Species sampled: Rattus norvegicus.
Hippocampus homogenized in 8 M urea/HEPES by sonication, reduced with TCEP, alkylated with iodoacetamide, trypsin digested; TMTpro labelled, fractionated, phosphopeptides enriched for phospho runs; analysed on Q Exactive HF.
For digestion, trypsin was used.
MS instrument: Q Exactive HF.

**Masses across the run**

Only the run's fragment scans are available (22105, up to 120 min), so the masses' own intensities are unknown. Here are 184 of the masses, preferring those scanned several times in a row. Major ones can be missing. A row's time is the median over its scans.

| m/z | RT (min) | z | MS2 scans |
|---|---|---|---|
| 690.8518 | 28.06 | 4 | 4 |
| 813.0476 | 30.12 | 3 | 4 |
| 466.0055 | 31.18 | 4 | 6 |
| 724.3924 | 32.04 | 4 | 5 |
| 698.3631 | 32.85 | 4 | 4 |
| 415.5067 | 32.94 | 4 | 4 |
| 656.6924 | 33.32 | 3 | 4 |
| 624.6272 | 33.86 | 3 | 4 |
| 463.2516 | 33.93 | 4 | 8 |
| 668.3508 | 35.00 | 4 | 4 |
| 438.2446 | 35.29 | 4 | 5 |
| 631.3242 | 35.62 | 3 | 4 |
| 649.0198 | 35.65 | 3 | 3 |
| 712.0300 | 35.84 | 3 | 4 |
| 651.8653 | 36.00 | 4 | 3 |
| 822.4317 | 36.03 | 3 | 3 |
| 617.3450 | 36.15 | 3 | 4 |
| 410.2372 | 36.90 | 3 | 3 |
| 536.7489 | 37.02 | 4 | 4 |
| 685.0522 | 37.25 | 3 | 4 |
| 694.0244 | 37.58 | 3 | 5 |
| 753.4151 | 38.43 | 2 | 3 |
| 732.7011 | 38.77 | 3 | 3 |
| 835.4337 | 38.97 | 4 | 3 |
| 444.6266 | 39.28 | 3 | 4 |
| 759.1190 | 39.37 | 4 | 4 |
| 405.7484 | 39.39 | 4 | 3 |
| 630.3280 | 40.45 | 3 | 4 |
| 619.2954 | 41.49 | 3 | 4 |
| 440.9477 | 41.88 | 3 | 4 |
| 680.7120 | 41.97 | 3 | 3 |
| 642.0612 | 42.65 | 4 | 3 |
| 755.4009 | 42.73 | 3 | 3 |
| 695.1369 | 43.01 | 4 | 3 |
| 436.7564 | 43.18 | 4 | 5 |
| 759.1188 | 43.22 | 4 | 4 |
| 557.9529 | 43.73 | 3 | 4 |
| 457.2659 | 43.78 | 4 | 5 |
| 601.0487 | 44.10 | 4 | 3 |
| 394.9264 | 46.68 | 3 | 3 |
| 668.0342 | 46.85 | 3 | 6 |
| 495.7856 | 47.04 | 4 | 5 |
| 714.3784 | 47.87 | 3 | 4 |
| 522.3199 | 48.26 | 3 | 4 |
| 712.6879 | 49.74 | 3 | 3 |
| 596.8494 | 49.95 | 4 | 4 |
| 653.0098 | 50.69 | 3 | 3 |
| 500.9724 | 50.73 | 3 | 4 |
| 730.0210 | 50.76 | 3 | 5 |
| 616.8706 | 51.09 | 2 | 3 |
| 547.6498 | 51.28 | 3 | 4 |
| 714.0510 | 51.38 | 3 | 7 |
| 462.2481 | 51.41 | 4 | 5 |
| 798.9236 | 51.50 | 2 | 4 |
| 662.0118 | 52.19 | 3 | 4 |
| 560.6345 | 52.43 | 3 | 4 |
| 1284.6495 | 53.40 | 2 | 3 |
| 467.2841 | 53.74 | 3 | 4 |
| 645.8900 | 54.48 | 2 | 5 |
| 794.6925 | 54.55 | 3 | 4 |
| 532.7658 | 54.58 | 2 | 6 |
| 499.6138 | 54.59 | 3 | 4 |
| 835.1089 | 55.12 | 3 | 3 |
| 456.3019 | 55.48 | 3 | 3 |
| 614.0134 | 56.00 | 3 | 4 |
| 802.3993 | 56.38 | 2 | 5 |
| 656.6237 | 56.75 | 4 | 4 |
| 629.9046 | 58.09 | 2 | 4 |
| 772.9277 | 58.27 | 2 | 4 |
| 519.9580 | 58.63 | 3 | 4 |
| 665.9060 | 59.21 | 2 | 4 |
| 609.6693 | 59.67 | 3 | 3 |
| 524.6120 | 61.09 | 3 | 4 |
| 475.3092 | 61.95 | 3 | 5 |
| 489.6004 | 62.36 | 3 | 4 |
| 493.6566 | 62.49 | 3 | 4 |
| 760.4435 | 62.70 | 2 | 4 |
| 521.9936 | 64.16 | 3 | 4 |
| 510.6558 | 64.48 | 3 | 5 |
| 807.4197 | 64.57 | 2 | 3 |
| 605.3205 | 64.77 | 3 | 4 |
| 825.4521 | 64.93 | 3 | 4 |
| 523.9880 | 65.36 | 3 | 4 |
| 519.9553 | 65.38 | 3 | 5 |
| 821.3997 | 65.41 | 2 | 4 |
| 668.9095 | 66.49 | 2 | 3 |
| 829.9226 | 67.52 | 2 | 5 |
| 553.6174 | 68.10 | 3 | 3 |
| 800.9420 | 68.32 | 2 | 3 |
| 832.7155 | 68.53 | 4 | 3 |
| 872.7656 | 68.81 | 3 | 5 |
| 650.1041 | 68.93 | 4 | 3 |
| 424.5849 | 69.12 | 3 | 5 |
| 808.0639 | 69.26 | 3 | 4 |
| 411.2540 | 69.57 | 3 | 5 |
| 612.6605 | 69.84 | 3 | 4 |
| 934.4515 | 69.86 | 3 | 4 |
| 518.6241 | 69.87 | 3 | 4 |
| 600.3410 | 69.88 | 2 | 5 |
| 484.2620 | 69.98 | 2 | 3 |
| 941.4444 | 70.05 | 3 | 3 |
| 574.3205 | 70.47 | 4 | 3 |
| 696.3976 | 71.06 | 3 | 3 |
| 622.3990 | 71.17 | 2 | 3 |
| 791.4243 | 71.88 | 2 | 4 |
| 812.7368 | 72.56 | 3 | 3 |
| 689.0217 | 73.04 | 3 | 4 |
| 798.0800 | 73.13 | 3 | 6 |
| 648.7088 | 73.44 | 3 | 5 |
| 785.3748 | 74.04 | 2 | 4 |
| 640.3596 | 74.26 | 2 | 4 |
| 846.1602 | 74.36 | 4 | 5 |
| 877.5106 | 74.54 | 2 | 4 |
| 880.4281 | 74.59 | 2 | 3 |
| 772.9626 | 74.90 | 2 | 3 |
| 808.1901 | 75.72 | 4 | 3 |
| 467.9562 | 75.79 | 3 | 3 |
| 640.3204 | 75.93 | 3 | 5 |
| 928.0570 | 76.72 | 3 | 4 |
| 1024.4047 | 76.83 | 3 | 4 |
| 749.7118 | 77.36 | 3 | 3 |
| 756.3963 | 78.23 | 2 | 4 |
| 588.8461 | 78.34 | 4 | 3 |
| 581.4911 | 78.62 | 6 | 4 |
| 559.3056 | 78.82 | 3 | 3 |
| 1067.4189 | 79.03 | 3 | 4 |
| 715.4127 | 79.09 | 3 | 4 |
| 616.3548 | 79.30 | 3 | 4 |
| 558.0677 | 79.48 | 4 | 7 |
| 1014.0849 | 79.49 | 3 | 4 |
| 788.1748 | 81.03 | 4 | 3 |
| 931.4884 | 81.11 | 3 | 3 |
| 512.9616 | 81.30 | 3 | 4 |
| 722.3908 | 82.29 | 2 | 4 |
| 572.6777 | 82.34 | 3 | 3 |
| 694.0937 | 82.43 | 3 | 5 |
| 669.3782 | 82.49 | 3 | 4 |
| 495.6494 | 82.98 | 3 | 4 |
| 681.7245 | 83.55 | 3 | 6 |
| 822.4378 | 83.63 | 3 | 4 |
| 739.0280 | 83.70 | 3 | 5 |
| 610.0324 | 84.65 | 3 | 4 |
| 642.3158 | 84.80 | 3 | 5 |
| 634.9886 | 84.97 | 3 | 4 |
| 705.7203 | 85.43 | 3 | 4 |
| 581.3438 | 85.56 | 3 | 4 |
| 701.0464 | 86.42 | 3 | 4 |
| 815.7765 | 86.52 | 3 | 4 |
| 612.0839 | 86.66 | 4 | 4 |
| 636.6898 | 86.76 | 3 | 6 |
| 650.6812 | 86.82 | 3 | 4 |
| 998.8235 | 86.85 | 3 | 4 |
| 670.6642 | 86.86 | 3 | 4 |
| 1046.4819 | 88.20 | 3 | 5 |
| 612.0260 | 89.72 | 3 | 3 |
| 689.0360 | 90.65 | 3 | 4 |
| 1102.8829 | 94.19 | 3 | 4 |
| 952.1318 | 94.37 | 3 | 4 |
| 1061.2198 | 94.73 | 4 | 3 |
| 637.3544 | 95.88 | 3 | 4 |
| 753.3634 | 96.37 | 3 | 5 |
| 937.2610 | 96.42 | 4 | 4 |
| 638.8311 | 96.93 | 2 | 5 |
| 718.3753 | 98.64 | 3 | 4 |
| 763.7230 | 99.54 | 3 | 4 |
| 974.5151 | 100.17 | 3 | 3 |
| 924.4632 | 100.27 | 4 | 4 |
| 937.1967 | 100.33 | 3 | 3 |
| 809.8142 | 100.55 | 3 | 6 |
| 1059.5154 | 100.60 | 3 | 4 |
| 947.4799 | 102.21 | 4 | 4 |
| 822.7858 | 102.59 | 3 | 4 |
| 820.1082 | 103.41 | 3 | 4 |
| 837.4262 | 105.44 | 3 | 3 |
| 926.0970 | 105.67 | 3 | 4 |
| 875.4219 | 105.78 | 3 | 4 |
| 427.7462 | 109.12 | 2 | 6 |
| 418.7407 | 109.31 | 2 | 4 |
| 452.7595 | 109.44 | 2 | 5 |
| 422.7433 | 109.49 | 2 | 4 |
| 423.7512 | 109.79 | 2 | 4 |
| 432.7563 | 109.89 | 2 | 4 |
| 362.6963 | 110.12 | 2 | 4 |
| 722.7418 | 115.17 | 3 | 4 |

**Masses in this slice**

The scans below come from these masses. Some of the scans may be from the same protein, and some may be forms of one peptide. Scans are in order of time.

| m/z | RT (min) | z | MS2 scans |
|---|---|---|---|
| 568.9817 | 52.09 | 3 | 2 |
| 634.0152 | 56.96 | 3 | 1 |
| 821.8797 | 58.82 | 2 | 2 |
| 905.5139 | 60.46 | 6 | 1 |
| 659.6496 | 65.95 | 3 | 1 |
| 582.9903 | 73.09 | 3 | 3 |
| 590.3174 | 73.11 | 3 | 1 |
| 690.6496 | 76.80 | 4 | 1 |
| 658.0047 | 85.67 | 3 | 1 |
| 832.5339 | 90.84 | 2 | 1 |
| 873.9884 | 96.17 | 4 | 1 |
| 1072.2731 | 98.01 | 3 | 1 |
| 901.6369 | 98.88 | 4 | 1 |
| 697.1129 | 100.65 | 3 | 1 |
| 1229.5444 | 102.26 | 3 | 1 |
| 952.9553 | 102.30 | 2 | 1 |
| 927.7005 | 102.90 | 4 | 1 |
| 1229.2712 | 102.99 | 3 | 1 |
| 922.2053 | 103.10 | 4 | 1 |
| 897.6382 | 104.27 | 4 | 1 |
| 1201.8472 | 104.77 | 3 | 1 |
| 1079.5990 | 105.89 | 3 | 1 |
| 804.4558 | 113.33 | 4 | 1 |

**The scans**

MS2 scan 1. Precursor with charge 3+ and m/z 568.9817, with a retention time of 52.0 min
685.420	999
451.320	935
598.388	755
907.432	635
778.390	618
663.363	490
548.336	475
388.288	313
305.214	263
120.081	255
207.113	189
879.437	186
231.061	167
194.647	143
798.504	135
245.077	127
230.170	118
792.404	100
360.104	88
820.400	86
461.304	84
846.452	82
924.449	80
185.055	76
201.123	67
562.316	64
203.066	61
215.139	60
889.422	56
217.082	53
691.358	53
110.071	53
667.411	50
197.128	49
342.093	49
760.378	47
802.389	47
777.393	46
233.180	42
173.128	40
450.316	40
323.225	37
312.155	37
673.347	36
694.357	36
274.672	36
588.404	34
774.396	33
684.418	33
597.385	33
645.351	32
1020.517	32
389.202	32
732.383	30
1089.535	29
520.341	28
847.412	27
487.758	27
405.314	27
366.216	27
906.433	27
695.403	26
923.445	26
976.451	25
Leading candidate: [+304.2071]-ATADDELSFK[+304.2071]
Confidence: confident
Annotation: 451.320: y1, 598.388: y2, 685.420: y3, 798.504: y4, 548.336: b3, 663.363: b4, 778.390: b5, 907.432: b6, 1020.517: b7, 667.411: y3-H2O, 645.351: b4-H2O, 760.378: b5-H2O, 889.422: b6-H2O, 1089.535: b8-H2O, 520.341: a3, 879.437: a6, 173.128: int. LS-CO, 201.123: int. LS, 203.066: int. DD-CO, 217.082: int. DE-CO, 231.061: int. DD, 245.077: int. DE, 342.093: int. DDE-H2O, 360.104: int. DDE, 120.081: F immonium, 305.214: cleaved tag

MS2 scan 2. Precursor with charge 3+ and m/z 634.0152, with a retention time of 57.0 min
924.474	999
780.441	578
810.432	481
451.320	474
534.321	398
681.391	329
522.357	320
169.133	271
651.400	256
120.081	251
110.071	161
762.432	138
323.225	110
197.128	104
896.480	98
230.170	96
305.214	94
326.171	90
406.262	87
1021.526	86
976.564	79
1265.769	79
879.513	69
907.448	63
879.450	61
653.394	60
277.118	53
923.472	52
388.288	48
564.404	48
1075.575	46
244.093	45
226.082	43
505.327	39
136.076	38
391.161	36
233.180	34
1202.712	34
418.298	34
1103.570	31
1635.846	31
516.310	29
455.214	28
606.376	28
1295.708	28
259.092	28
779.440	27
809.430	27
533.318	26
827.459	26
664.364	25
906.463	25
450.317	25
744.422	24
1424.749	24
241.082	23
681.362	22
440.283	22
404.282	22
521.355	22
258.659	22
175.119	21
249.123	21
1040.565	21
Leading candidate: [+304.2071]-TQFENPVEEAK[+304.2071]
Confidence: confident
Annotation: 451.320: y1, 522.357: y2, 651.400: y3, 780.441: y4, 879.513: y5, 976.564: y6, 406.262: b1, 534.321: b2, 681.391: b3, 810.432: b4, 924.474: b5, 1021.526: b6, 505.327: y2-NH3, 762.432: y4-H2O, 516.310: b2-H2O, 664.364: b3-NH3, 906.463: b5-H2O, 907.448: b5-NH3, 1103.570: b7-NH3, 653.394: a3, 896.480: a5, 169.133: int. PV-CO, 197.128: int. PV, 226.082: int. EN-H2O, 241.082: int. EE-H2O, 244.093: int. EN, 249.123: int. FE-CO, 259.092: int. EE, 277.118: int. FE, 326.171: int. PVE, 391.161: int. FEN, 455.214: int. PVEE, 120.081: F immonium, 305.214: cleaved tag

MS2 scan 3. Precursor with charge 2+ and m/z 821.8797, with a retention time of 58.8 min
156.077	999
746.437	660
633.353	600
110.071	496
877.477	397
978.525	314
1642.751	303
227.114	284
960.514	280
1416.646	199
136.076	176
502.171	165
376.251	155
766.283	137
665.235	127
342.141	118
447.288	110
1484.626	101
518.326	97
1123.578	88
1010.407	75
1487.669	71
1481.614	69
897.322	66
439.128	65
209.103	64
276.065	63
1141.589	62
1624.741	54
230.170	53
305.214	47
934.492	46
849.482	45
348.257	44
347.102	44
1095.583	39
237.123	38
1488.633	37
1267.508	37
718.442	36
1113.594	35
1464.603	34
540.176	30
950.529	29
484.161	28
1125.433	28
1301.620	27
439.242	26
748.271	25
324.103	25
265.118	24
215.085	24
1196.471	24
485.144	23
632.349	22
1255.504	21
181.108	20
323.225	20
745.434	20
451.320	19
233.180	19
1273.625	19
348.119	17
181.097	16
Leading candidate: [+304.2071]-AAADLMTYC[+57.0215]DAH
Confidence: confident
Annotation: 156.077: y1, 227.114: y2, 342.141: y3, 502.171: y4, 665.235: y5, 766.283: y6, 897.322: y7, 1010.407: y8, 1125.433: y9, 1196.471: y10, 1267.508: y11, 376.251: b1, 447.288: b2, 518.326: b3, 633.353: b4, 746.437: b5, 877.477: b6, 978.525: b7, 1141.589: b8, 1301.620: b9, 1416.646: b10, 1487.669: b11, 209.103: y2-H2O, 484.161: y4-H2O, 748.271: y6-H2O, 960.514: b7-H2O, 1123.578: b8-H2O, 348.257: a1, 718.442: a5, 849.482: a6, 950.529: a7, 1113.594: a8, 1273.625: a9, 1642.751: precursor, 237.123: int. TY-CO, 265.118: int. TY, 276.065: int. C[+57.0215]D, 324.103: int. YC[+57.0215], 347.102: int. C[+57.0215]DA, 439.128: int. YC[+57.0215]D, 540.176: int. TYC[+57.0215]D, 110.071: H immonium, 136.076: Y immonium, 305.214: cleaved tag

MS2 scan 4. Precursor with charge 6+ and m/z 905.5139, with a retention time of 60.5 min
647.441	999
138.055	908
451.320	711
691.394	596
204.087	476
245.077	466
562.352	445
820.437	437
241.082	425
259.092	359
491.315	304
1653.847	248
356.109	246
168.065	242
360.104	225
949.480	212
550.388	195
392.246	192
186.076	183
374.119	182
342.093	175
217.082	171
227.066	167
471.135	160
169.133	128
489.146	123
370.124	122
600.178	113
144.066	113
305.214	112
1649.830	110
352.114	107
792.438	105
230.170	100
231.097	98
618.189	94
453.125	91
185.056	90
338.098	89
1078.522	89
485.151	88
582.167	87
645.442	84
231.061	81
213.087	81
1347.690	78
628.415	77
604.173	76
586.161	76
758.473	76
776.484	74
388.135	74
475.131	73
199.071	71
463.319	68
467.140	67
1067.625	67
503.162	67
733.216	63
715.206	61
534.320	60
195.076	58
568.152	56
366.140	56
Leading candidate: [+304.2071]-SVAEEEEDDEDDEDEEEDEDEEDEEDDEDEDEEEEEEPVK[+304.2071]
Confidence: fairly confident
Annotation: 451.320: y1, 550.388: y2, 647.441: y3, 776.484: y4, 392.246: b1, 491.315: b2, 562.352: b3, 691.394: b4, 820.437: b5, 949.480: b6, 1078.522: b7, 758.473: y4-H2O, 463.319: a2, 792.438: a5, 342.093: int. EDD-H2O, 356.109: int. EED-H2O, 360.104: int. EDD, 370.124: int. EEE-H2O, 374.119: int. EED, 388.135: int. EEE, 475.131: int. DDED, 489.146: int. EEDD, 503.162: int. EEED, 305.214: cleaved tag

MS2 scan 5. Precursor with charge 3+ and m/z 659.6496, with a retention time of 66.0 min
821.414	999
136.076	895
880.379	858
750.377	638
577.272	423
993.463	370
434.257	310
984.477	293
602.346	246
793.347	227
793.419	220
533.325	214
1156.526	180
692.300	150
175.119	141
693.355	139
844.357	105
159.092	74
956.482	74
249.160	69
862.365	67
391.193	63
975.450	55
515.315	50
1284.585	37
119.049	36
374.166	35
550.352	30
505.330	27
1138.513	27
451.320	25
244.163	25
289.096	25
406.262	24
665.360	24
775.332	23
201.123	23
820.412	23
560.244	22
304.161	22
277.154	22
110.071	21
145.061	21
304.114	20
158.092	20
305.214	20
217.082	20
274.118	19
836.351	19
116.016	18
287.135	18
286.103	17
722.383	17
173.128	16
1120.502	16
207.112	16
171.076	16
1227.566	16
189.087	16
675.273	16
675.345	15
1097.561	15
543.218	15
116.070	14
Leading candidate: [+304.2071]-EVC[+57.0215]GAYLSTDWSER
Confidence: confident
Annotation: 175.119: y1, 304.161: y2, 391.193: y3, 577.272: y4, 692.300: y5, 793.347: y6, 880.379: y7, 993.463: y8, 1156.526: y9, 1227.566: y10, 1284.585: y11, 434.257: b1, 533.325: b2, 693.355: b3, 750.377: b4, 821.414: b5, 984.477: b6, 1097.561: b7, 158.092: y1-NH3, 287.135: y2-NH3, 374.166: y3-NH3, 560.244: y4-NH3, 675.273: y5-NH3, 775.332: y6-H2O, 862.365: y7-H2O, 975.450: y8-H2O, 1138.513: y9-H2O, 515.315: b2-H2O, 675.345: b3-H2O, 406.262: a1, 505.330: a2, 665.360: a3, 722.383: a4, 793.419: a5, 956.482: a6, 171.076: int. ST-H2O, 173.128: int. LS-CO, 189.087: int. ST, 201.123: int. LS, 217.082: int. TD, 249.160: int. YL-CO, 274.118: int. WS, 277.154: int. YL, 286.103: int. STD-H2O, 289.096: int. C[+57.0215]GA, 304.114: int. STD, 136.076: Y immonium, 159.092: W immonium, 305.214: cleaved tag

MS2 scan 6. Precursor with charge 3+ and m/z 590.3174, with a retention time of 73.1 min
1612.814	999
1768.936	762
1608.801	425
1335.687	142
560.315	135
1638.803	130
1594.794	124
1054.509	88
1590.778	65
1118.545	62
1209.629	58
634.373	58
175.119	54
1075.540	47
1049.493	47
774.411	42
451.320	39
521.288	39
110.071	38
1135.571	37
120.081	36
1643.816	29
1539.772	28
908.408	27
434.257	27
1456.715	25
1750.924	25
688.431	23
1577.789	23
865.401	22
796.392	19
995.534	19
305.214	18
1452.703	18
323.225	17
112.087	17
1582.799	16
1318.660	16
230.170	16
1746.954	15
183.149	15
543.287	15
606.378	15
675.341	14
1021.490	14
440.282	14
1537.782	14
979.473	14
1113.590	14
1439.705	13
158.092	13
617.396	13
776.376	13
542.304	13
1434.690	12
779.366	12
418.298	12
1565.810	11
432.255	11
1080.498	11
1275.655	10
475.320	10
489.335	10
Leading candidate: [+304.2071]-ESLPIEVDQLSGR, carrying a sodium ion in place of a proton (+21.982 Da) at an undetermined site
Confidence: fairly confident
Annotation: 175.119: y1, 432.255: y4, 560.315: y5, 675.341: y6, 774.411: y7, 1135.571: y10, 1335.687: y12, 434.257: b1, 521.288: b2, 634.373: b3, 995.534: b6, 1209.629: b8, 158.092: y1-NH3, 542.304: y5-H2O, 543.287: y5-NH3, 908.408: y8-NH3, 1021.490: y9-NH3, 1118.545: y10-NH3, 1318.660: y12-NH3, 1577.789: b12-NH3, 606.378: a3, 1768.936: precursor, 112.087: R-NH3 immonium, 305.214: cleaved tag

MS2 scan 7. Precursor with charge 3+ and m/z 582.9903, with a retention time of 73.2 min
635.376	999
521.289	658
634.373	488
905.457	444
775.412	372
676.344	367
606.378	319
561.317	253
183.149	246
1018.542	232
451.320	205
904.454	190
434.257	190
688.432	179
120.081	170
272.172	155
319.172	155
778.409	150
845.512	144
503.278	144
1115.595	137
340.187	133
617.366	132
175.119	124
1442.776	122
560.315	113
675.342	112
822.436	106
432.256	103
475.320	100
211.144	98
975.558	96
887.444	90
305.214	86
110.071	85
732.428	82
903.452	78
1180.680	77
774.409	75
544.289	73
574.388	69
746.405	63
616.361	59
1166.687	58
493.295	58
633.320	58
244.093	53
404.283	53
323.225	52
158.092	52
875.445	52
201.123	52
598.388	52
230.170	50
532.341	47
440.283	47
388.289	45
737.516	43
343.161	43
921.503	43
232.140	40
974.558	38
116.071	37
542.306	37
Against scan 6, the neutral mass is about 21.98 Da lighter. Shared peaks include that scan's b1, b2, b3, y1, y4, y5, y6 and y7.
Leading candidate: [+304.2071]-ESLPIEVDQLSGR
Confidence: confident
Annotation: 175.119: y1, 232.140: y2, 319.172: y3, 432.256: y4, 560.315: y5, 675.342: y6, 774.409: y7, 903.452: y8, 434.257: b1, 521.289: b2, 634.373: b3, 158.092: y1-NH3, 542.306: y5-H2O, 503.278: b2-H2O, 616.361: b3-H2O, 493.295: a2, 606.378: a3, 340.187: int. PIE, 343.161: int. VDQ, 305.214: cleaved tag

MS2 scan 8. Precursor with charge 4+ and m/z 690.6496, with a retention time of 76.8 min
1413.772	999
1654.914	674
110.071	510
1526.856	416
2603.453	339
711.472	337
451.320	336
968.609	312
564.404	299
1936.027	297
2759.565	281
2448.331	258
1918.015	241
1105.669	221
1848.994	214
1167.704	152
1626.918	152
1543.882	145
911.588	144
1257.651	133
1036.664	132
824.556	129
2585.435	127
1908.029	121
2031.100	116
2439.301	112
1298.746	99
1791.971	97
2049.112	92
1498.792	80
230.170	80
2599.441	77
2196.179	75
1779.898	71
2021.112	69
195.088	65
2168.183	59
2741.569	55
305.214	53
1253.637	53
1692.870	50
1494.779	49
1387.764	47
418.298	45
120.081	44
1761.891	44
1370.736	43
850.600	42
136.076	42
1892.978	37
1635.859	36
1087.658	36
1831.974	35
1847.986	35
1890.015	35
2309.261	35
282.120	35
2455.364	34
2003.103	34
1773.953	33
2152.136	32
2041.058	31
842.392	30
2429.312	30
Leading candidate: [+304.2071]-LK[+304.2071]GEMMDLQHGSLFLK[+304.2071]
Confidence: confident
Annotation: 451.320: y1, 564.404: y2, 711.472: y3, 824.556: y4, 911.588: y5, 968.609: y6, 1105.669: y7, 418.298: b1, 850.600: b2, 1036.664: b4, 1167.704: b5, 1298.746: b6, 1413.772: b7, 1526.856: b8, 1654.914: b9, 1791.971: b10, 1848.994: b11, 1936.027: b12, 2049.112: b13, 2196.179: b14, 2309.261: b15, 1087.658: y7-H2O, 1773.953: b10-H2O, 1831.974: b11-NH3, 1918.015: b12-H2O, 2031.100: b13-H2O, 1626.918: a9, 1908.029: a12, 2021.112: a13, 2168.183: a14, 2759.565: precursor, 195.088: int. HG, 282.120: int. HGS, 110.071: H immonium, 120.081: F immonium, 305.214: cleaved tag

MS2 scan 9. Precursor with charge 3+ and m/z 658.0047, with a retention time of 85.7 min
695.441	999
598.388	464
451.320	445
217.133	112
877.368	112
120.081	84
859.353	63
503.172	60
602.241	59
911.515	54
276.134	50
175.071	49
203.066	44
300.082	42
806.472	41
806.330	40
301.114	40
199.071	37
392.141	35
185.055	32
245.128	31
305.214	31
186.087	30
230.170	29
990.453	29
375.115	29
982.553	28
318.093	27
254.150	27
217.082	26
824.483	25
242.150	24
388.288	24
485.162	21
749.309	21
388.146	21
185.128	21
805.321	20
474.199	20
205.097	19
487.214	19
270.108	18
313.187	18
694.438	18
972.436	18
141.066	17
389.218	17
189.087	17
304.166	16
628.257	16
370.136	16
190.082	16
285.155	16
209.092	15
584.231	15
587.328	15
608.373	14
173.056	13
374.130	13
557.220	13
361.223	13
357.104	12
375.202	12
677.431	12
Leading candidate: DSDGQVFGALASEPFK[+304.2071]
Confidence: confident
Annotation: 451.320: y1, 598.388: y2, 695.441: y3, 824.483: y4, 911.515: y5, 982.553: y6, 203.066: b2, 318.093: b3, 375.115: b4, 503.172: b5, 602.241: b6, 749.309: b7, 806.330: b8, 877.368: b9, 990.453: b10, 677.431: y3-H2O, 806.472: y4-H2O, 185.055: b2-H2O, 300.082: b3-H2O, 357.104: b4-H2O, 485.162: b5-H2O, 584.231: b6-H2O, 859.353: b9-H2O, 972.436: b10-H2O, 175.071: a2, 173.056: int. DG, 185.128: int. AL, 186.087: int. GQ, 189.087: int. SE-CO, 199.071: int. SE-H2O, 205.097: int. FG, 217.082: int. SE, 217.133: int. PF-CO, 242.150: int. GAL, 245.128: int. PF, 276.134: int. FGA, 285.155: int. GQV, 301.114: int. DGQ, 304.166: int. VFG, 313.187: int. GALA, 375.202: int. QVF, 388.146: int. SDGQ, 389.218: int. FGAL, 120.081: F immonium, 305.214: cleaved tag

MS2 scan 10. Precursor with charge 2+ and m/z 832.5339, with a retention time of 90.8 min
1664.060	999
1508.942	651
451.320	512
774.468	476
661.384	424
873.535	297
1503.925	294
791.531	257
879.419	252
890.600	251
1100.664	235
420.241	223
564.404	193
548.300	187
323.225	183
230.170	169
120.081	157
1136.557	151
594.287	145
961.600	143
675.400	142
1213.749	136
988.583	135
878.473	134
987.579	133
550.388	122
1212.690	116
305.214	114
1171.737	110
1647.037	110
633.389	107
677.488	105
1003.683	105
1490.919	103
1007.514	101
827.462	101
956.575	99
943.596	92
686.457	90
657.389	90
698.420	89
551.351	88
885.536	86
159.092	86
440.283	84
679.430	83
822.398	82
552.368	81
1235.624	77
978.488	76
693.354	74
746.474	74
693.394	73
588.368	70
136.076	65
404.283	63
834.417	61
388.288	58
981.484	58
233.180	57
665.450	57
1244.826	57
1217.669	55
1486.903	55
Leading candidate: [+304.2071]-DQLIVNLLK[+304.2071]
Confidence: confident
Annotation: 451.320: y1, 564.404: y2, 677.488: y3, 791.531: y4, 890.600: y5, 1003.683: y6, 1244.826: y8, 420.241: b1, 548.300: b2, 661.384: b3, 774.468: b4, 873.535: b5, 987.579: b6, 1100.664: b7, 1213.749: b8, 633.389: a3, 746.474: a4, 1664.060: precursor, 305.214: cleaved tag, 988.583: b6 M+1

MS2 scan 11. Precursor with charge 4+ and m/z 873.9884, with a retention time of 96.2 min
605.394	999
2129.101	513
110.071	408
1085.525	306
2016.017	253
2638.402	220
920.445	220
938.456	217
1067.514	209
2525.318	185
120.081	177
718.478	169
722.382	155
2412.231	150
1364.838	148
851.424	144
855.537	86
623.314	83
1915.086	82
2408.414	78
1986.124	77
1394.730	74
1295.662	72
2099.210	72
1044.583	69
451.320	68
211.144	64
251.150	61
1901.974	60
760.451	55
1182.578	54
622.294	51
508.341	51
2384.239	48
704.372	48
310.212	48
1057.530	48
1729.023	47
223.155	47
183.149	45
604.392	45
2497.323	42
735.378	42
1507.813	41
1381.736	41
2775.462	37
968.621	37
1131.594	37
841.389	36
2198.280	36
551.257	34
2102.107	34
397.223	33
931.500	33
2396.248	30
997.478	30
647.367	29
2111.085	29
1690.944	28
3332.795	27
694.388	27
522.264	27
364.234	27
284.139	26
Leading candidate: [+304.2071]-GC[+57.0215]TVESFPLVIAGEHNIPWLLHLPGK[+304.2071]
Confidence: confident
Annotation: 451.320: y1, 508.341: y2, 605.394: y3, 718.478: y4, 855.537: y5, 968.621: y6, 1364.838: y9, 1729.023: y12, 1915.086: y14, 1986.124: y15, 2099.210: y16, 2198.280: y17, 2408.414: y19, 522.264: b2, 623.314: b3, 722.382: b4, 851.424: b5, 938.456: b6, 1085.525: b7, 1182.578: b8, 1295.662: b9, 1394.730: b10, 1507.813: b11, 1901.974: b15, 2016.017: b16, 2129.101: b17, 2412.231: b19, 2525.318: b20, 2638.402: b21, 2775.462: b22, 704.372: b4-H2O, 920.445: b6-H2O, 1067.514: b7-H2O, 2111.085: b17-H2O, 694.388: a4, 1057.530: a7, 2384.239: a19, 2497.323: a20, 183.149: int. PL-CO, 211.144: int. PL, 223.155: int. LH-CO, 251.150: int. LH, 284.139: int. PW, 310.212: int. PLV, 364.234: int. LLH, 397.223: int. IPW, 647.367: int. PWLLH, 760.451: int. PWLLHL, 110.071: H immonium, 120.081: F immonium

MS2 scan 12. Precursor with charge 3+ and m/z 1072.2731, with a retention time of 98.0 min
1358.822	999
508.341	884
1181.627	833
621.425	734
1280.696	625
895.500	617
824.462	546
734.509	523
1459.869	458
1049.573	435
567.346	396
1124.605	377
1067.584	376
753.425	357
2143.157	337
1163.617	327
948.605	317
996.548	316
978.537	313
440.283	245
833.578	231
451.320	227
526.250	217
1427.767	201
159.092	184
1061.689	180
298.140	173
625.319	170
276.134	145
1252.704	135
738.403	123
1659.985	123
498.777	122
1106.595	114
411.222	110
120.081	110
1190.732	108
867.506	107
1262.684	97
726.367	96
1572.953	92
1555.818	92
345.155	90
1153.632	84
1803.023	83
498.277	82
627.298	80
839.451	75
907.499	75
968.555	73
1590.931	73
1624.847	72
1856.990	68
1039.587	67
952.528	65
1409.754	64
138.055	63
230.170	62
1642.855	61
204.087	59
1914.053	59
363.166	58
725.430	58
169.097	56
Leading candidate: [+304.2071]-YVWAATAGGVFQSITPAEIDVIIGK[+304.2071]
Confidence: confident
Annotation: 451.320: y1, 508.341: y2, 621.425: y3, 734.509: y4, 833.578: y5, 948.605: y6, 1061.689: y7, 1190.732: y8, 1358.822: y10, 1459.869: y11, 1572.953: y12, 1659.985: y13, 567.346: b2, 753.425: b3, 824.462: b4, 895.500: b5, 996.548: b6, 1067.584: b7, 1124.605: b8, 1181.627: b9, 1280.696: b10, 1427.767: b11, 1555.818: b12, 1642.855: b13, 1856.990: b15, 978.537: b6-H2O, 1049.573: b7-H2O, 1106.595: b8-H2O, 1163.617: b9-H2O, 1262.684: b10-H2O, 1409.754: b11-H2O, 1624.847: b13-H2O, 440.283: a1, 725.430: a3, 867.506: a5, 968.555: a6, 1039.587: a7, 1153.632: a9, 1252.704: a10, 169.097: int. PA, 276.134: int. FQ, 298.140: int. PAE, 345.155: int. FQS-H2O, 363.166: int. FQS, 411.222: int. PAEI, 526.250: int. PAEID, 625.319: int. PAEIDV, 120.081: F immonium, 159.092: W immonium

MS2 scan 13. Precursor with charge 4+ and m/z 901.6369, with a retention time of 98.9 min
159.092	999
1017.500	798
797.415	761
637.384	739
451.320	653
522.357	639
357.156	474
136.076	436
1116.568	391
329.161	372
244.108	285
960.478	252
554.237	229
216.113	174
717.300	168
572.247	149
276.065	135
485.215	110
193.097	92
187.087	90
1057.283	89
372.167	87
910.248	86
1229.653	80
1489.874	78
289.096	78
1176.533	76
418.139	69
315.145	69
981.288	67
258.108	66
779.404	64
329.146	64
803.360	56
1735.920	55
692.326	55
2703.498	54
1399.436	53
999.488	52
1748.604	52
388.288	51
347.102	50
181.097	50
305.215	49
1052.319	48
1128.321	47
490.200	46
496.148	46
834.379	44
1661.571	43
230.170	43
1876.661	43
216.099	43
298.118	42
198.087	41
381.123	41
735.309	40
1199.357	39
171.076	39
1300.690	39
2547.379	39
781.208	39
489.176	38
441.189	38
Leading candidate: [+42.0106]-AGWQSYVDNLM[+15.9949]C[+57.0215]DGC[+57.0215]C[+57.0215]QEAAIVGYC[+57.0215]DAK[+304.2071]
Confidence: confident
Annotation: 451.320: y1, 522.357: y2, 637.384: y3, 797.415: y4, 960.478: y5, 1017.500: y6, 1116.568: y7, 1229.653: y8, 1300.690: y9, 171.076: b2, 357.156: b3, 485.215: b4, 572.247: b5, 735.309: b6, 834.379: b7, 1176.533: b10, 779.404: y4-H2O, 999.488: y6-H2O, 554.237: b5-H2O, 717.300: b6-H2O, 329.161: a3, 198.087: int. QS-H2O, 216.099: int. QS, 216.113: int. GW-CO, 244.108: int. GW, 258.108: int. QE, 276.065: int. C[+57.0215]D, 289.096: int. C[+57.0215]Q, 315.145: int. WQ, 329.146: int. VDN, 347.102: int. C[+57.0215]DA, 372.167: int. GWQ, 381.123: int. GYC[+57.0215], 418.139: int. C[+57.0215]QE, 489.176: int. C[+57.0215]QEA, 490.200: int. DNLM[+15.9949], 496.148: int. GYC[+57.0215]D, 136.076: Y immonium, 159.092: W immonium, 305.215: cleaved tag

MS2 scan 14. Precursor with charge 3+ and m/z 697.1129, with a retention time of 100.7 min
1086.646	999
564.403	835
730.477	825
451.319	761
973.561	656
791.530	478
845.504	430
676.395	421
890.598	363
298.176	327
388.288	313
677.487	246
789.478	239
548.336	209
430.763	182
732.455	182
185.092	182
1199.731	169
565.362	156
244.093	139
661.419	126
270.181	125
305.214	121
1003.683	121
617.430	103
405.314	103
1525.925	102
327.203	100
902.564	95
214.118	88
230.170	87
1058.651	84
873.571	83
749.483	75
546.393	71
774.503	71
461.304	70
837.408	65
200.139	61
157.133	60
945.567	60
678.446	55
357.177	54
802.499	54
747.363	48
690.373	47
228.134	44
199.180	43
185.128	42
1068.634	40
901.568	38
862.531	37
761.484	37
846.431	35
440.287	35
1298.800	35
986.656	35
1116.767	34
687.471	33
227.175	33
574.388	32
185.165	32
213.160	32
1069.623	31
Against scan 10, the neutral mass is about 425.26 Da heavier. The peaks in common include scan 10's y1, y2, y3, y4, y5 and y6. Shifted by that mass: that scan's b1 to 845.504 (b5 here), b2 to 973.561 (b6 here), b3 to 1086.646 (b7 here), b4 to 1199.731 (b8 here), b5 to 1298.800 (b9 here).
Leading candidate: [+42.0106]-AALK[+304.2071]DQLIVNLLK[+304.2071]
Confidence: confident
Annotation: 451.319: y1, 564.403: y2, 677.487: y3, 791.530: y4, 890.598: y5, 1003.683: y6, 1116.767: y7, 185.092: b2, 298.176: b3, 730.477: b4, 845.504: b5, 973.561: b6, 1086.646: b7, 1199.731: b8, 1298.800: b9, 1525.925: b11, 546.393: y2-H2O, 774.503: y4-NH3, 873.571: y5-NH3, 986.656: y6-NH3, 1068.634: b7-H2O, 1069.623: b7-NH3, 270.181: a3, 945.567: a6, 1058.651: a7, 157.133: int. AL-CO, 185.128: int. AL, 185.165: int. IV-CO, 199.180: int. LI-CO, 200.139: int. NL-CO, 213.160: int. IV, 214.118: int. VN, 227.175: int. LI, 228.134: int. NL, 244.093: int. DQ, 327.203: int. IVN, 357.177: int. DQL, 440.287: int. LIVN, 548.336: int. K[+304.2071]D, 617.430: int. ALK[+304.2071], 661.419: int. LK[+304.2071]D, 676.395: int. K[+304.2071]DQ, 732.455: int. ALK[+304.2071]D, 789.478: int. LK[+304.2071]DQ, 305.214: cleaved tag

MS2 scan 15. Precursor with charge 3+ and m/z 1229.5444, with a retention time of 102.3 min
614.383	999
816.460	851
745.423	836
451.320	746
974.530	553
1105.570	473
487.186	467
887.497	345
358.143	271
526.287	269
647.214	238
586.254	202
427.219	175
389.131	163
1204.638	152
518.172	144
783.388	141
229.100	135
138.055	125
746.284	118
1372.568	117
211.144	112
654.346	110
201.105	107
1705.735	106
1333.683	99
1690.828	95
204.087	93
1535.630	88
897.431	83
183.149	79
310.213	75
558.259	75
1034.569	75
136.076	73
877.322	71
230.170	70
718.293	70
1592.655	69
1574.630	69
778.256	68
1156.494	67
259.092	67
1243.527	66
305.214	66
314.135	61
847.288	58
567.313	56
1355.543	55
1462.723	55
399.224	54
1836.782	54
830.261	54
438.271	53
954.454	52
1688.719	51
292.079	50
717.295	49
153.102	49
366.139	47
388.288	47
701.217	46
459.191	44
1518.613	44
Leading candidate: TDPLVQENGC[+57.0215]EEYGIMC[+57.0215]PMEEVMSAAMYK[+304.2071]
Confidence: confident
Annotation: 451.320: y1, 614.383: y2, 745.423: y3, 816.460: y4, 887.497: y5, 974.530: y6, 1105.570: y7, 1204.638: y8, 1333.683: y9, 1462.723: y10, 1690.828: y12, 314.135: b3, 427.219: b4, 526.287: b5, 654.346: b6, 783.388: b7, 897.431: b8, 954.454: b9, 1243.527: b11, 1372.568: b12, 1535.630: b13, 1592.655: b14, 1705.735: b15, 1836.782: b16, 1355.543: b12-NH3, 1518.613: b13-NH3, 1574.630: b14-H2O, 1688.719: b15-NH3, 399.224: a4, 183.149: int. PL-CO, 201.105: int. PM-CO, 211.144: int. PL, 229.100: int. PM, 259.092: int. EE, 292.079: int. MC[+57.0215], 310.213: int. PLV, 358.143: int. PME, 389.131: int. MC[+57.0215]P, 438.271: int. PLVQ, 487.186: int. PMEE, 518.172: int. C[+57.0215]PME, 567.313: int. PLVQE, 586.254: int. PMEEV, 717.295: int. PMEEVM, 136.076: Y immonium, 305.214: cleaved tag

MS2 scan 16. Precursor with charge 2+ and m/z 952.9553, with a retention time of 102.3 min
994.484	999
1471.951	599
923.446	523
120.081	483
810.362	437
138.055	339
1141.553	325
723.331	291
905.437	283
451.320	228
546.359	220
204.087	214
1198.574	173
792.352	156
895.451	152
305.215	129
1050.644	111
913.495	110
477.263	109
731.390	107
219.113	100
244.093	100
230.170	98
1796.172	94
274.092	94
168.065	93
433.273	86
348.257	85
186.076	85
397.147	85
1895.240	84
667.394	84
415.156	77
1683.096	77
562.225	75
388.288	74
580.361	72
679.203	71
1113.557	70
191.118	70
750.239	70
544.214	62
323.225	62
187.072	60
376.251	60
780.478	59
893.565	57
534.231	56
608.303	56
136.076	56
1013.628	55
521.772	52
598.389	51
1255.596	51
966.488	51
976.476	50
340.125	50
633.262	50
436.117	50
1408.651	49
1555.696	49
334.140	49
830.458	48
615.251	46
Leading candidate: [+304.2071]-GDMDSLAFGGGGGEFAL
Confidence: confident
Annotation: 477.263: b2, 608.303: b3, 723.331: b4, 810.362: b5, 923.446: b6, 994.484: b7, 1141.553: b8, 1198.574: b9, 1255.596: b10, 1555.696: b14, 792.352: b5-H2O, 905.437: b6-H2O, 976.476: b7-H2O, 1408.651: b13-H2O, 895.451: a6, 966.488: a7, 1113.557: a8, 187.072: int. GE, 191.118: int. AF-CO, 219.113: int. AF, 244.093: int. GGE, 334.140: int. GEF, 120.081: F immonium, 305.215: cleaved tag

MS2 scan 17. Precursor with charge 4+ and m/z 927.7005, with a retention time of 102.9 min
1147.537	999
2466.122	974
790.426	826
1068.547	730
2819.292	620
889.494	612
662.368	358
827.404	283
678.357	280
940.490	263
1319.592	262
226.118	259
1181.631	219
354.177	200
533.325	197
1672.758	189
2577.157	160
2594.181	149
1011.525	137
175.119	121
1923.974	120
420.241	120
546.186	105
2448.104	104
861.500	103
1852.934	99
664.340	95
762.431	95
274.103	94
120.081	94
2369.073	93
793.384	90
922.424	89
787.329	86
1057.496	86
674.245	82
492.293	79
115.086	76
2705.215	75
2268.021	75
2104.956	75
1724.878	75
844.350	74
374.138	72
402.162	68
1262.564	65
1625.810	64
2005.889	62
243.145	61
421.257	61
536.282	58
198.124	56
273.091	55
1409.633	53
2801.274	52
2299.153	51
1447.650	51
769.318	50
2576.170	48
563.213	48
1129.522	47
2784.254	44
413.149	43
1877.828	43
Leading candidate: [+304.2071]-DIEQVPQQPTYVQALFDFDPQEDGELGFR with a sodium ion in place of a proton (+21.982 Da) (unlocalised)
Confidence: fairly confident
Annotation: 175.119: y1, 492.293: y4, 678.357: y6, 793.384: y7, 922.424: y8, 1147.537: y10, 1262.564: y11, 1409.633: y12, 1877.828: y16, 2005.889: y17, 2104.956: y18, 2268.021: y19, 2369.073: y20, 2466.122: y21, 2594.181: y22, 2819.292: y24, 420.241: b1, 533.325: b2, 662.368: b3, 790.426: b4, 889.494: b5, 2299.153: b17, 1129.522: y10-H2O, 2448.104: y21-H2O, 2576.170: y22-H2O, 2577.157: y22-NH3, 2705.215: y23-NH3, 2801.274: y24-H2O, 762.431: a4, 861.500: a5, 198.124: int. PQ-CO, 226.118: int. PQ, 354.177: int. PQQ, 120.081: F immonium

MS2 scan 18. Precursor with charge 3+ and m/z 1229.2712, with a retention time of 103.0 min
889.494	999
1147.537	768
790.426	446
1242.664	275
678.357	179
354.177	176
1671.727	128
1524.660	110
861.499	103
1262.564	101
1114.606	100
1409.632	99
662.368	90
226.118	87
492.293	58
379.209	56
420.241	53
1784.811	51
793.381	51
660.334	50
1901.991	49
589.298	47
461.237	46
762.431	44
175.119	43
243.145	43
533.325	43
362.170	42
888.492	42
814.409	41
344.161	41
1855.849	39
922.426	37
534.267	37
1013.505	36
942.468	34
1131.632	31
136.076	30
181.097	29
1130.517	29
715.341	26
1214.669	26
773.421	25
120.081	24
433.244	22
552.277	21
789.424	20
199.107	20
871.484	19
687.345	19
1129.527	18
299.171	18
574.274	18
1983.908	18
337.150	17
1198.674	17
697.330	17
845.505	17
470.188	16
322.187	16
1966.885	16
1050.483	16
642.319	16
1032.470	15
Against scan 17, the neutral mass is about 21.98 Da lighter. Recurring here: that scan's y1, y4, y6, y7, y8, y10, y11 and y12. Moved by the same mass: that scan's y16 to 1855.849, y17 to 1983.908.
Leading candidate: [+304.2071]-DIEQVPQQPTYVQALFDFDPQEDGELGFR
Confidence: confident
Annotation: 175.119: y1, 322.187: y2, 379.209: y3, 492.293: y4, 678.357: y6, 793.381: y7, 922.426: y8, 1050.483: y9, 1147.537: y10, 574.274: y10++, 1262.564: y11, 1409.632: y12, 1524.660: y13, 1671.727: y14, 1784.811: y15, 1855.849: y16, 1983.908: y17, 420.241: b1, 533.325: b2, 662.368: b3, 790.426: b4, 889.494: b5, 1114.606: b7, 1242.664: b8, 1901.991: b14, 1032.470: y9-H2O, 1129.527: y10-H2O, 1130.517: y10-NH3, 1966.885: y17-NH3, 871.484: b5-H2O, 762.431: a4, 861.499: a5, 1214.669: a8, 181.097: int. PT-H2O, 199.107: int. PT, 226.118: int. PQ, 299.171: int. VQA, 344.161: int. PTY-H2O, 354.177: int. PQQ, 362.170: int. PTY, 461.237: int. PTYV, 470.188: int. DPQE, 552.277: int. PQQPT, 589.298: int. PTYVQ, 660.334: int. PTYVQA, 715.341: int. PQQPTY, 120.081: F immonium, 136.076: Y immonium

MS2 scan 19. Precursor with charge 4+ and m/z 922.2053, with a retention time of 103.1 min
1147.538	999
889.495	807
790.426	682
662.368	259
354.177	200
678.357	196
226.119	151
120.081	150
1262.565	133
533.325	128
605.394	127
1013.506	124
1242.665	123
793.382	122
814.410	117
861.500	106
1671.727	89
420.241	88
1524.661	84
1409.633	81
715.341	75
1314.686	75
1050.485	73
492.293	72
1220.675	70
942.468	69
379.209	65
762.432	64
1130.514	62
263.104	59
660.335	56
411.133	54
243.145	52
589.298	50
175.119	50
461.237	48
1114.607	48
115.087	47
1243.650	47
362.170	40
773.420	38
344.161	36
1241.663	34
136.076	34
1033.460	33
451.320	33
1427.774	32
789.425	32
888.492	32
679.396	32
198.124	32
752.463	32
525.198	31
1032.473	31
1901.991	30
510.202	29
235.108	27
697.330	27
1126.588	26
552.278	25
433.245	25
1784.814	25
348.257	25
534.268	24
The same neutral mass as scan 18, in a different charge state and at about the same time. Recurring here: scan 18's y7, y9, y10, y11, y12, y13, y14 and y15.
Leading candidate: [+304.2071]-DIEQVPQQPTYVQALFDFDPQEDGELGFR
Confidence: confident
Annotation: 175.119: y1, 379.209: y3, 492.293: y4, 678.357: y6, 793.382: y7, 1050.485: y9, 1147.538: y10, 1262.565: y11, 1409.633: y12, 1524.661: y13, 1671.727: y14, 1784.814: y15, 420.241: b1, 533.325: b2, 662.368: b3, 790.426: b4, 889.495: b5, 1114.607: b7, 1242.665: b8, 1901.991: b14, 1032.473: y9-H2O, 1033.460: y9-NH3, 1130.514: y10-NH3, 762.432: a4, 861.500: a5, 198.124: int. PQ-CO, 226.119: int. PQ, 235.108: int. FD-CO, 263.104: int. FD, 344.161: int. PTY-H2O, 354.177: int. PQQ, 362.170: int. PTY, 461.237: int. PTYV, 525.198: int. FDFD, 552.278: int. PQQPT, 589.298: int. PTYVQ, 660.335: int. PTYVQA, 715.341: int. PQQPTY, 120.081: F immonium, 136.076: Y immonium

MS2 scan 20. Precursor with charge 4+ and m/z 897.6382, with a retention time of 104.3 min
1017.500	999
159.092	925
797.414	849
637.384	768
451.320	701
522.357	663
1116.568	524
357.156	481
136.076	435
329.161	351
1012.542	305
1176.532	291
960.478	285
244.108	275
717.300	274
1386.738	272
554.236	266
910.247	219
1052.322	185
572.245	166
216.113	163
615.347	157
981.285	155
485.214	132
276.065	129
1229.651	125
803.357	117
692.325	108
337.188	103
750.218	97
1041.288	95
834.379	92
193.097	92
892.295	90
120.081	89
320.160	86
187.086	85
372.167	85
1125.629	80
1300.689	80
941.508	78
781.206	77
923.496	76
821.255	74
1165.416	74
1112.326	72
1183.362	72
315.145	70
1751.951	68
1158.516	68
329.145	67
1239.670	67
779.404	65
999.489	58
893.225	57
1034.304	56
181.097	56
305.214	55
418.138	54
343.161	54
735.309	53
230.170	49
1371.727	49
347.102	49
Compared with scan 13, the neutral mass is about 15.99 Da lighter. Shared peaks include scan 13's y2, y3, y4, y5, y6, y7, y8 and y9.
Leading candidate: [+42.0106]-AGWQSYVDNLMC[+57.0215]DGC[+57.0215]C[+57.0215]QEAAIVGYC[+57.0215]DAK[+304.2071]
Confidence: confident
Annotation: 451.320: y1, 522.357: y2, 637.384: y3, 797.414: y4, 960.478: y5, 1017.500: y6, 1116.568: y7, 1229.651: y8, 1300.689: y9, 1371.727: y10, 357.156: b3, 485.214: b4, 572.245: b5, 735.309: b6, 834.379: b7, 1176.532: b10, 779.404: y4-H2O, 999.489: y6-H2O, 554.236: b5-H2O, 717.300: b6-H2O, 1158.516: b10-H2O, 329.161: a3, 216.113: int. GW-CO, 244.108: int. GW, 276.065: int. C[+57.0215]D, 315.145: int. WQ, 320.160: int. VGY, 329.145: int. VDN, 343.161: int. DNL, 347.102: int. C[+57.0215]DA, 372.167: int. GWQ, 418.138: int. C[+57.0215]QE, 136.076: Y immonium, 159.092: W immonium, 305.214: cleaved tag

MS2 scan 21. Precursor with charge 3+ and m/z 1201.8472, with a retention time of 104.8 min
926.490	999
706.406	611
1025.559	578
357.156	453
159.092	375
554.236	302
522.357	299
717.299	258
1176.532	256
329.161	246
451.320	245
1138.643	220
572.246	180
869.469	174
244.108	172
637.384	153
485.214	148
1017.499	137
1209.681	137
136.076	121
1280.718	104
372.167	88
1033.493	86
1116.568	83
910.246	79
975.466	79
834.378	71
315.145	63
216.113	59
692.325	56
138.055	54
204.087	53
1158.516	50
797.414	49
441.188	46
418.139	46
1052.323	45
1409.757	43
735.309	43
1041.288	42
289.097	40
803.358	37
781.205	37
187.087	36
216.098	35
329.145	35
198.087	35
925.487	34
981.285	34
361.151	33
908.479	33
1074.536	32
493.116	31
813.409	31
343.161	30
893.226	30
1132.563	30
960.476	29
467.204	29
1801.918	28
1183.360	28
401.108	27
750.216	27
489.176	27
The same neutral mass as scan 13, at another charge, but 6 min later. Shared peaks include that scan's b10, y1, y2, y3, y4, y5, y6 and y7.
Leading candidate: [+42.0106]-AGWQSYVDNLM[+15.9949]C[+57.0215]DGC[+57.0215]C[+57.0215]QEAAIVGYC[+57.0215]DAK[+304.2071]
Confidence: fairly confident
Annotation: 451.320: y1, 522.357: y2, 637.384: y3, 797.414: y4, 960.476: y5, 1017.499: y6, 1116.568: y7, 357.156: b3, 485.214: b4, 572.246: b5, 735.309: b6, 834.378: b7, 1176.532: b10, 467.204: b4-H2O, 554.236: b5-H2O, 717.299: b6-H2O, 1158.516: b10-H2O, 329.161: a3, 198.087: int. QS-H2O, 216.098: int. QS, 216.113: int. GW-CO, 244.108: int. GW, 289.097: int. C[+57.0215]Q, 315.145: int. WQ, 329.145: int. VDN, 343.161: int. DNL, 372.167: int. GWQ, 418.139: int. C[+57.0215]QE, 489.176: int. C[+57.0215]QEA, 493.116: int. C[+57.0215]DGC[+57.0215], 136.076: Y immonium, 159.092: W immonium

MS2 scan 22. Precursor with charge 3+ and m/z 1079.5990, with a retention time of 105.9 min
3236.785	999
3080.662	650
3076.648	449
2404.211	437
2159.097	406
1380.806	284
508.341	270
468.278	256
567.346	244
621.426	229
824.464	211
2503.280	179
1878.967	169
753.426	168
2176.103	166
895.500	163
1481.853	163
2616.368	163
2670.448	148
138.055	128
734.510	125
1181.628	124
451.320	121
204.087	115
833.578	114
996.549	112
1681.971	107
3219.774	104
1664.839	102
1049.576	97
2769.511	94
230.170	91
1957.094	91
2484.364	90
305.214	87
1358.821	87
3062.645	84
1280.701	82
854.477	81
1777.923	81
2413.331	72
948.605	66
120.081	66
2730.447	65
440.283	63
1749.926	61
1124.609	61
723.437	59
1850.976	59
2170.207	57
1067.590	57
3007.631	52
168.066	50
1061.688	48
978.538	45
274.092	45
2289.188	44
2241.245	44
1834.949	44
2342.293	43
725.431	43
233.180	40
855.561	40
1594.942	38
Relative to scan 12, the neutral mass is about 21.98 Da heavier. Recurring here: that scan's b10, y1, y2, y3, y4, y5, y6 and y7. Moved by the same mass: that scan's y10 to 1380.806, y11 to 1481.853, y12 to 1594.942, y13 to 1681.971.
Leading candidate: [+304.2071]-YVWAATAGGVFQSITPAEIDVIIGK[+304.2071] with a sodium ion in place of a proton (+21.982 Da); the site is not settled
Confidence: fairly confident
Annotation: 451.320: y1, 508.341: y2, 621.426: y3, 734.510: y4, 833.578: y5, 948.605: y6, 1061.688: y7, 1380.806: y10, 1481.853: y11, 1594.942: y12, 1681.971: y13, 1957.094: y15, 2170.207: y18, 2241.245: y19, 2342.293: y20, 2413.331: y21, 2484.364: y22, 2670.448: y23, 2769.511: y24, 468.278: b1, 567.346: b2, 753.426: b3, 824.464: b4, 895.500: b5, 996.549: b6, 1067.590: b7, 1124.609: b8, 1181.628: b9, 1280.701: b10, 2176.103: b18, 2289.188: b19, 2404.211: b20, 2503.280: b21, 2616.368: b22, 978.538: b6-H2O, 1049.576: b7-H2O, 440.283: a1, 725.431: a3, 3236.785: precursor, 120.081: F immonium, 305.214: cleaved tag

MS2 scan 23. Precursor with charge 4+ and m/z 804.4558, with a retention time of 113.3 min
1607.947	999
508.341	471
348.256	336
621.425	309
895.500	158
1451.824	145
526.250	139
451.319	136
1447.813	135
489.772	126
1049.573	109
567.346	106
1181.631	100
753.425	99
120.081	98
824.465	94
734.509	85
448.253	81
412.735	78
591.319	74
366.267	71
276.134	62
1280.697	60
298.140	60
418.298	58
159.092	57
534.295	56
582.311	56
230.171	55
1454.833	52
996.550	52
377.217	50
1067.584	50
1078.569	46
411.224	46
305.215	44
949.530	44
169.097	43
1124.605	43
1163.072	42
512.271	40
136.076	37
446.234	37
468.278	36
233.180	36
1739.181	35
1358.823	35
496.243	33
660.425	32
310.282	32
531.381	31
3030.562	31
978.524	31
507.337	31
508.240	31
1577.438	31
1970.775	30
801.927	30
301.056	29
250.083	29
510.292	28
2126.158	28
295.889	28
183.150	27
Same neutral mass as scan 12, at another charge, but 15 min later. Shared peaks include that scan's b8, b9, b10, y1, y2, y3, y4 and y10.
Leading candidate: [+304.2071]-YVWAATAGGVFQSITPAEIDVIIGK[+304.2071]
Confidence: confident
Annotation: 451.319: y1, 508.341: y2, 621.425: y3, 734.509: y4, 1358.823: y10, 468.278: b1, 567.346: b2, 753.425: b3, 824.465: b4, 895.500: b5, 996.550: b6, 1067.584: b7, 1124.605: b8, 1181.631: b9, 1280.697: b10, 1049.573: b7-H2O, 298.140: int. PAE, 411.224: int. PAEI, 526.250: int. PAEID, 120.081: F immonium, 136.076: Y immonium, 159.092: W immonium, 305.215: cleaved tag

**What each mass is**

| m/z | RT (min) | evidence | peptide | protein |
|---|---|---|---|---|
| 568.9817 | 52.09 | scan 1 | [+304.2071]-ATADDELSFK[+304.2071] | Grb2 |
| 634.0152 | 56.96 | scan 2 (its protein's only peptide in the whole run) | [+304.2071]-TQFENPVEEAK[+304.2071] | Magi3 (rests on one peptide) |
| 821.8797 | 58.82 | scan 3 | [+304.2071]-AAADLMTYC[+57.0215]DAH | Gng3 |
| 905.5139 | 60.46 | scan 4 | [+304.2071]-SVAEEEEDDEDDEDEEEDEDEEDEEDDEDEDEEEEEEPVK[+304.2071] | Ncl |
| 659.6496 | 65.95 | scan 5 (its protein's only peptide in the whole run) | [+304.2071]-EVC[+57.0215]GAYLSTDWSER | Tbc1d24 (rests on one peptide) |
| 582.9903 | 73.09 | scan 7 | [+304.2071]-ESLPIEVDQLSGR | Oxr1 |
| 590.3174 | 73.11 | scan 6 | [+304.2071]-ESLPIEVDQLSGR + a sodium ion in place of a proton (+21.982 Da) (site open) | Oxr1 |
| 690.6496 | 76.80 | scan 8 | [+304.2071]-LK[+304.2071]GEMMDLQHGSLFLK[+304.2071] | Ldha |
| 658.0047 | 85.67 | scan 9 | DSDGQVFGALASEPFK[+304.2071] | Oxr1 |
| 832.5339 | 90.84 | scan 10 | [+304.2071]-DQLIVNLLK[+304.2071] | Ldha |
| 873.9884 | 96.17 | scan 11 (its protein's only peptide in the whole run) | [+304.2071]-GC[+57.0215]TVESFPLVIAGEHNIPWLLHLPGK[+304.2071] | Ggact (rests on one peptide) |
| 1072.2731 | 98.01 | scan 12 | [+304.2071]-YVWAATAGGVFQSITPAEIDVIIGK[+304.2071] | Pfn2 |
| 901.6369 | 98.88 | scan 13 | [+42.0106]-AGWQSYVDNLM[+15.9949]C[+57.0215]DGC[+57.0215]C[+57.0215]QEAAIVGYC[+57.0215]DAK[+304.2071] | Pfn2 |
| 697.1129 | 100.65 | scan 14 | [+42.0106]-AALK[+304.2071]DQLIVNLLK[+304.2071] | Ldha |
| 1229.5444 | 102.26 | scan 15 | TDPLVQENGC[+57.0215]EEYGIMC[+57.0215]PMEEVMSAAMYK[+304.2071] | Oxr1 |
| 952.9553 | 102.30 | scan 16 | [+304.2071]-GDMDSLAFGGGGGEFAL | Oxr1 |
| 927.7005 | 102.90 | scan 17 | [+304.2071]-DIEQVPQQPTYVQALFDFDPQEDGELGFR with a sodium ion in place of a proton (+21.982 Da) (unlocalised) | Grb2 |
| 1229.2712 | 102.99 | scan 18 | [+304.2071]-DIEQVPQQPTYVQALFDFDPQEDGELGFR | Grb2 |
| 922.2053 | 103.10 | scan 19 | [+304.2071]-DIEQVPQQPTYVQALFDFDPQEDGELGFR | Grb2 |
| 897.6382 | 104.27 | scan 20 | [+42.0106]-AGWQSYVDNLMC[+57.0215]DGC[+57.0215]C[+57.0215]QEAAIVGYC[+57.0215]DAK[+304.2071] | Pfn2 |
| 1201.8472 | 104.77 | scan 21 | [+42.0106]-AGWQSYVDNLM[+15.9949]C[+57.0215]DGC[+57.0215]C[+57.0215]QEAAIVGYC[+57.0215]DAK[+304.2071] | Pfn2 |
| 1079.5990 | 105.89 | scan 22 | [+304.2071]-YVWAATAGGVFQSITPAEIDVIIGK[+304.2071] plus a sodium ion in place of a proton (+21.982 Da), site not determined | Pfn2 |
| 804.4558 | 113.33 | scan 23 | [+304.2071]-YVWAATAGGVFQSITPAEIDVIIGK[+304.2071] | Pfn2 |

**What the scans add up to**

- Scans 1, 17, 18 and 19: 2 peptides of Growth factor receptor-bound protein 2 (Grb2, P62994). These scans cover residues 11-20 and 150-178 of its 217 residues.
- Scans 6, 7, 9, 15 and 16: 4 peptides of Oxidation resistance protein 1 (Oxr1, Q4V8B0). These scans cover residues 240-268, 277-289, 734-749 and 784-800 of its 839 residues.
- Scans 8, 10 and 14: 3 peptides of L-lactate dehydrogenase A chain (Ldha, P04642). These scans cover residues 2-14 and 58-73 of its 332 residues.
- Scans 12, 13, 20, 21, 22 and 23: 2 peptides of Profilin-2 (Pfn2, Q9EPC6). These scans cover residues 2-54 of its 140 residues.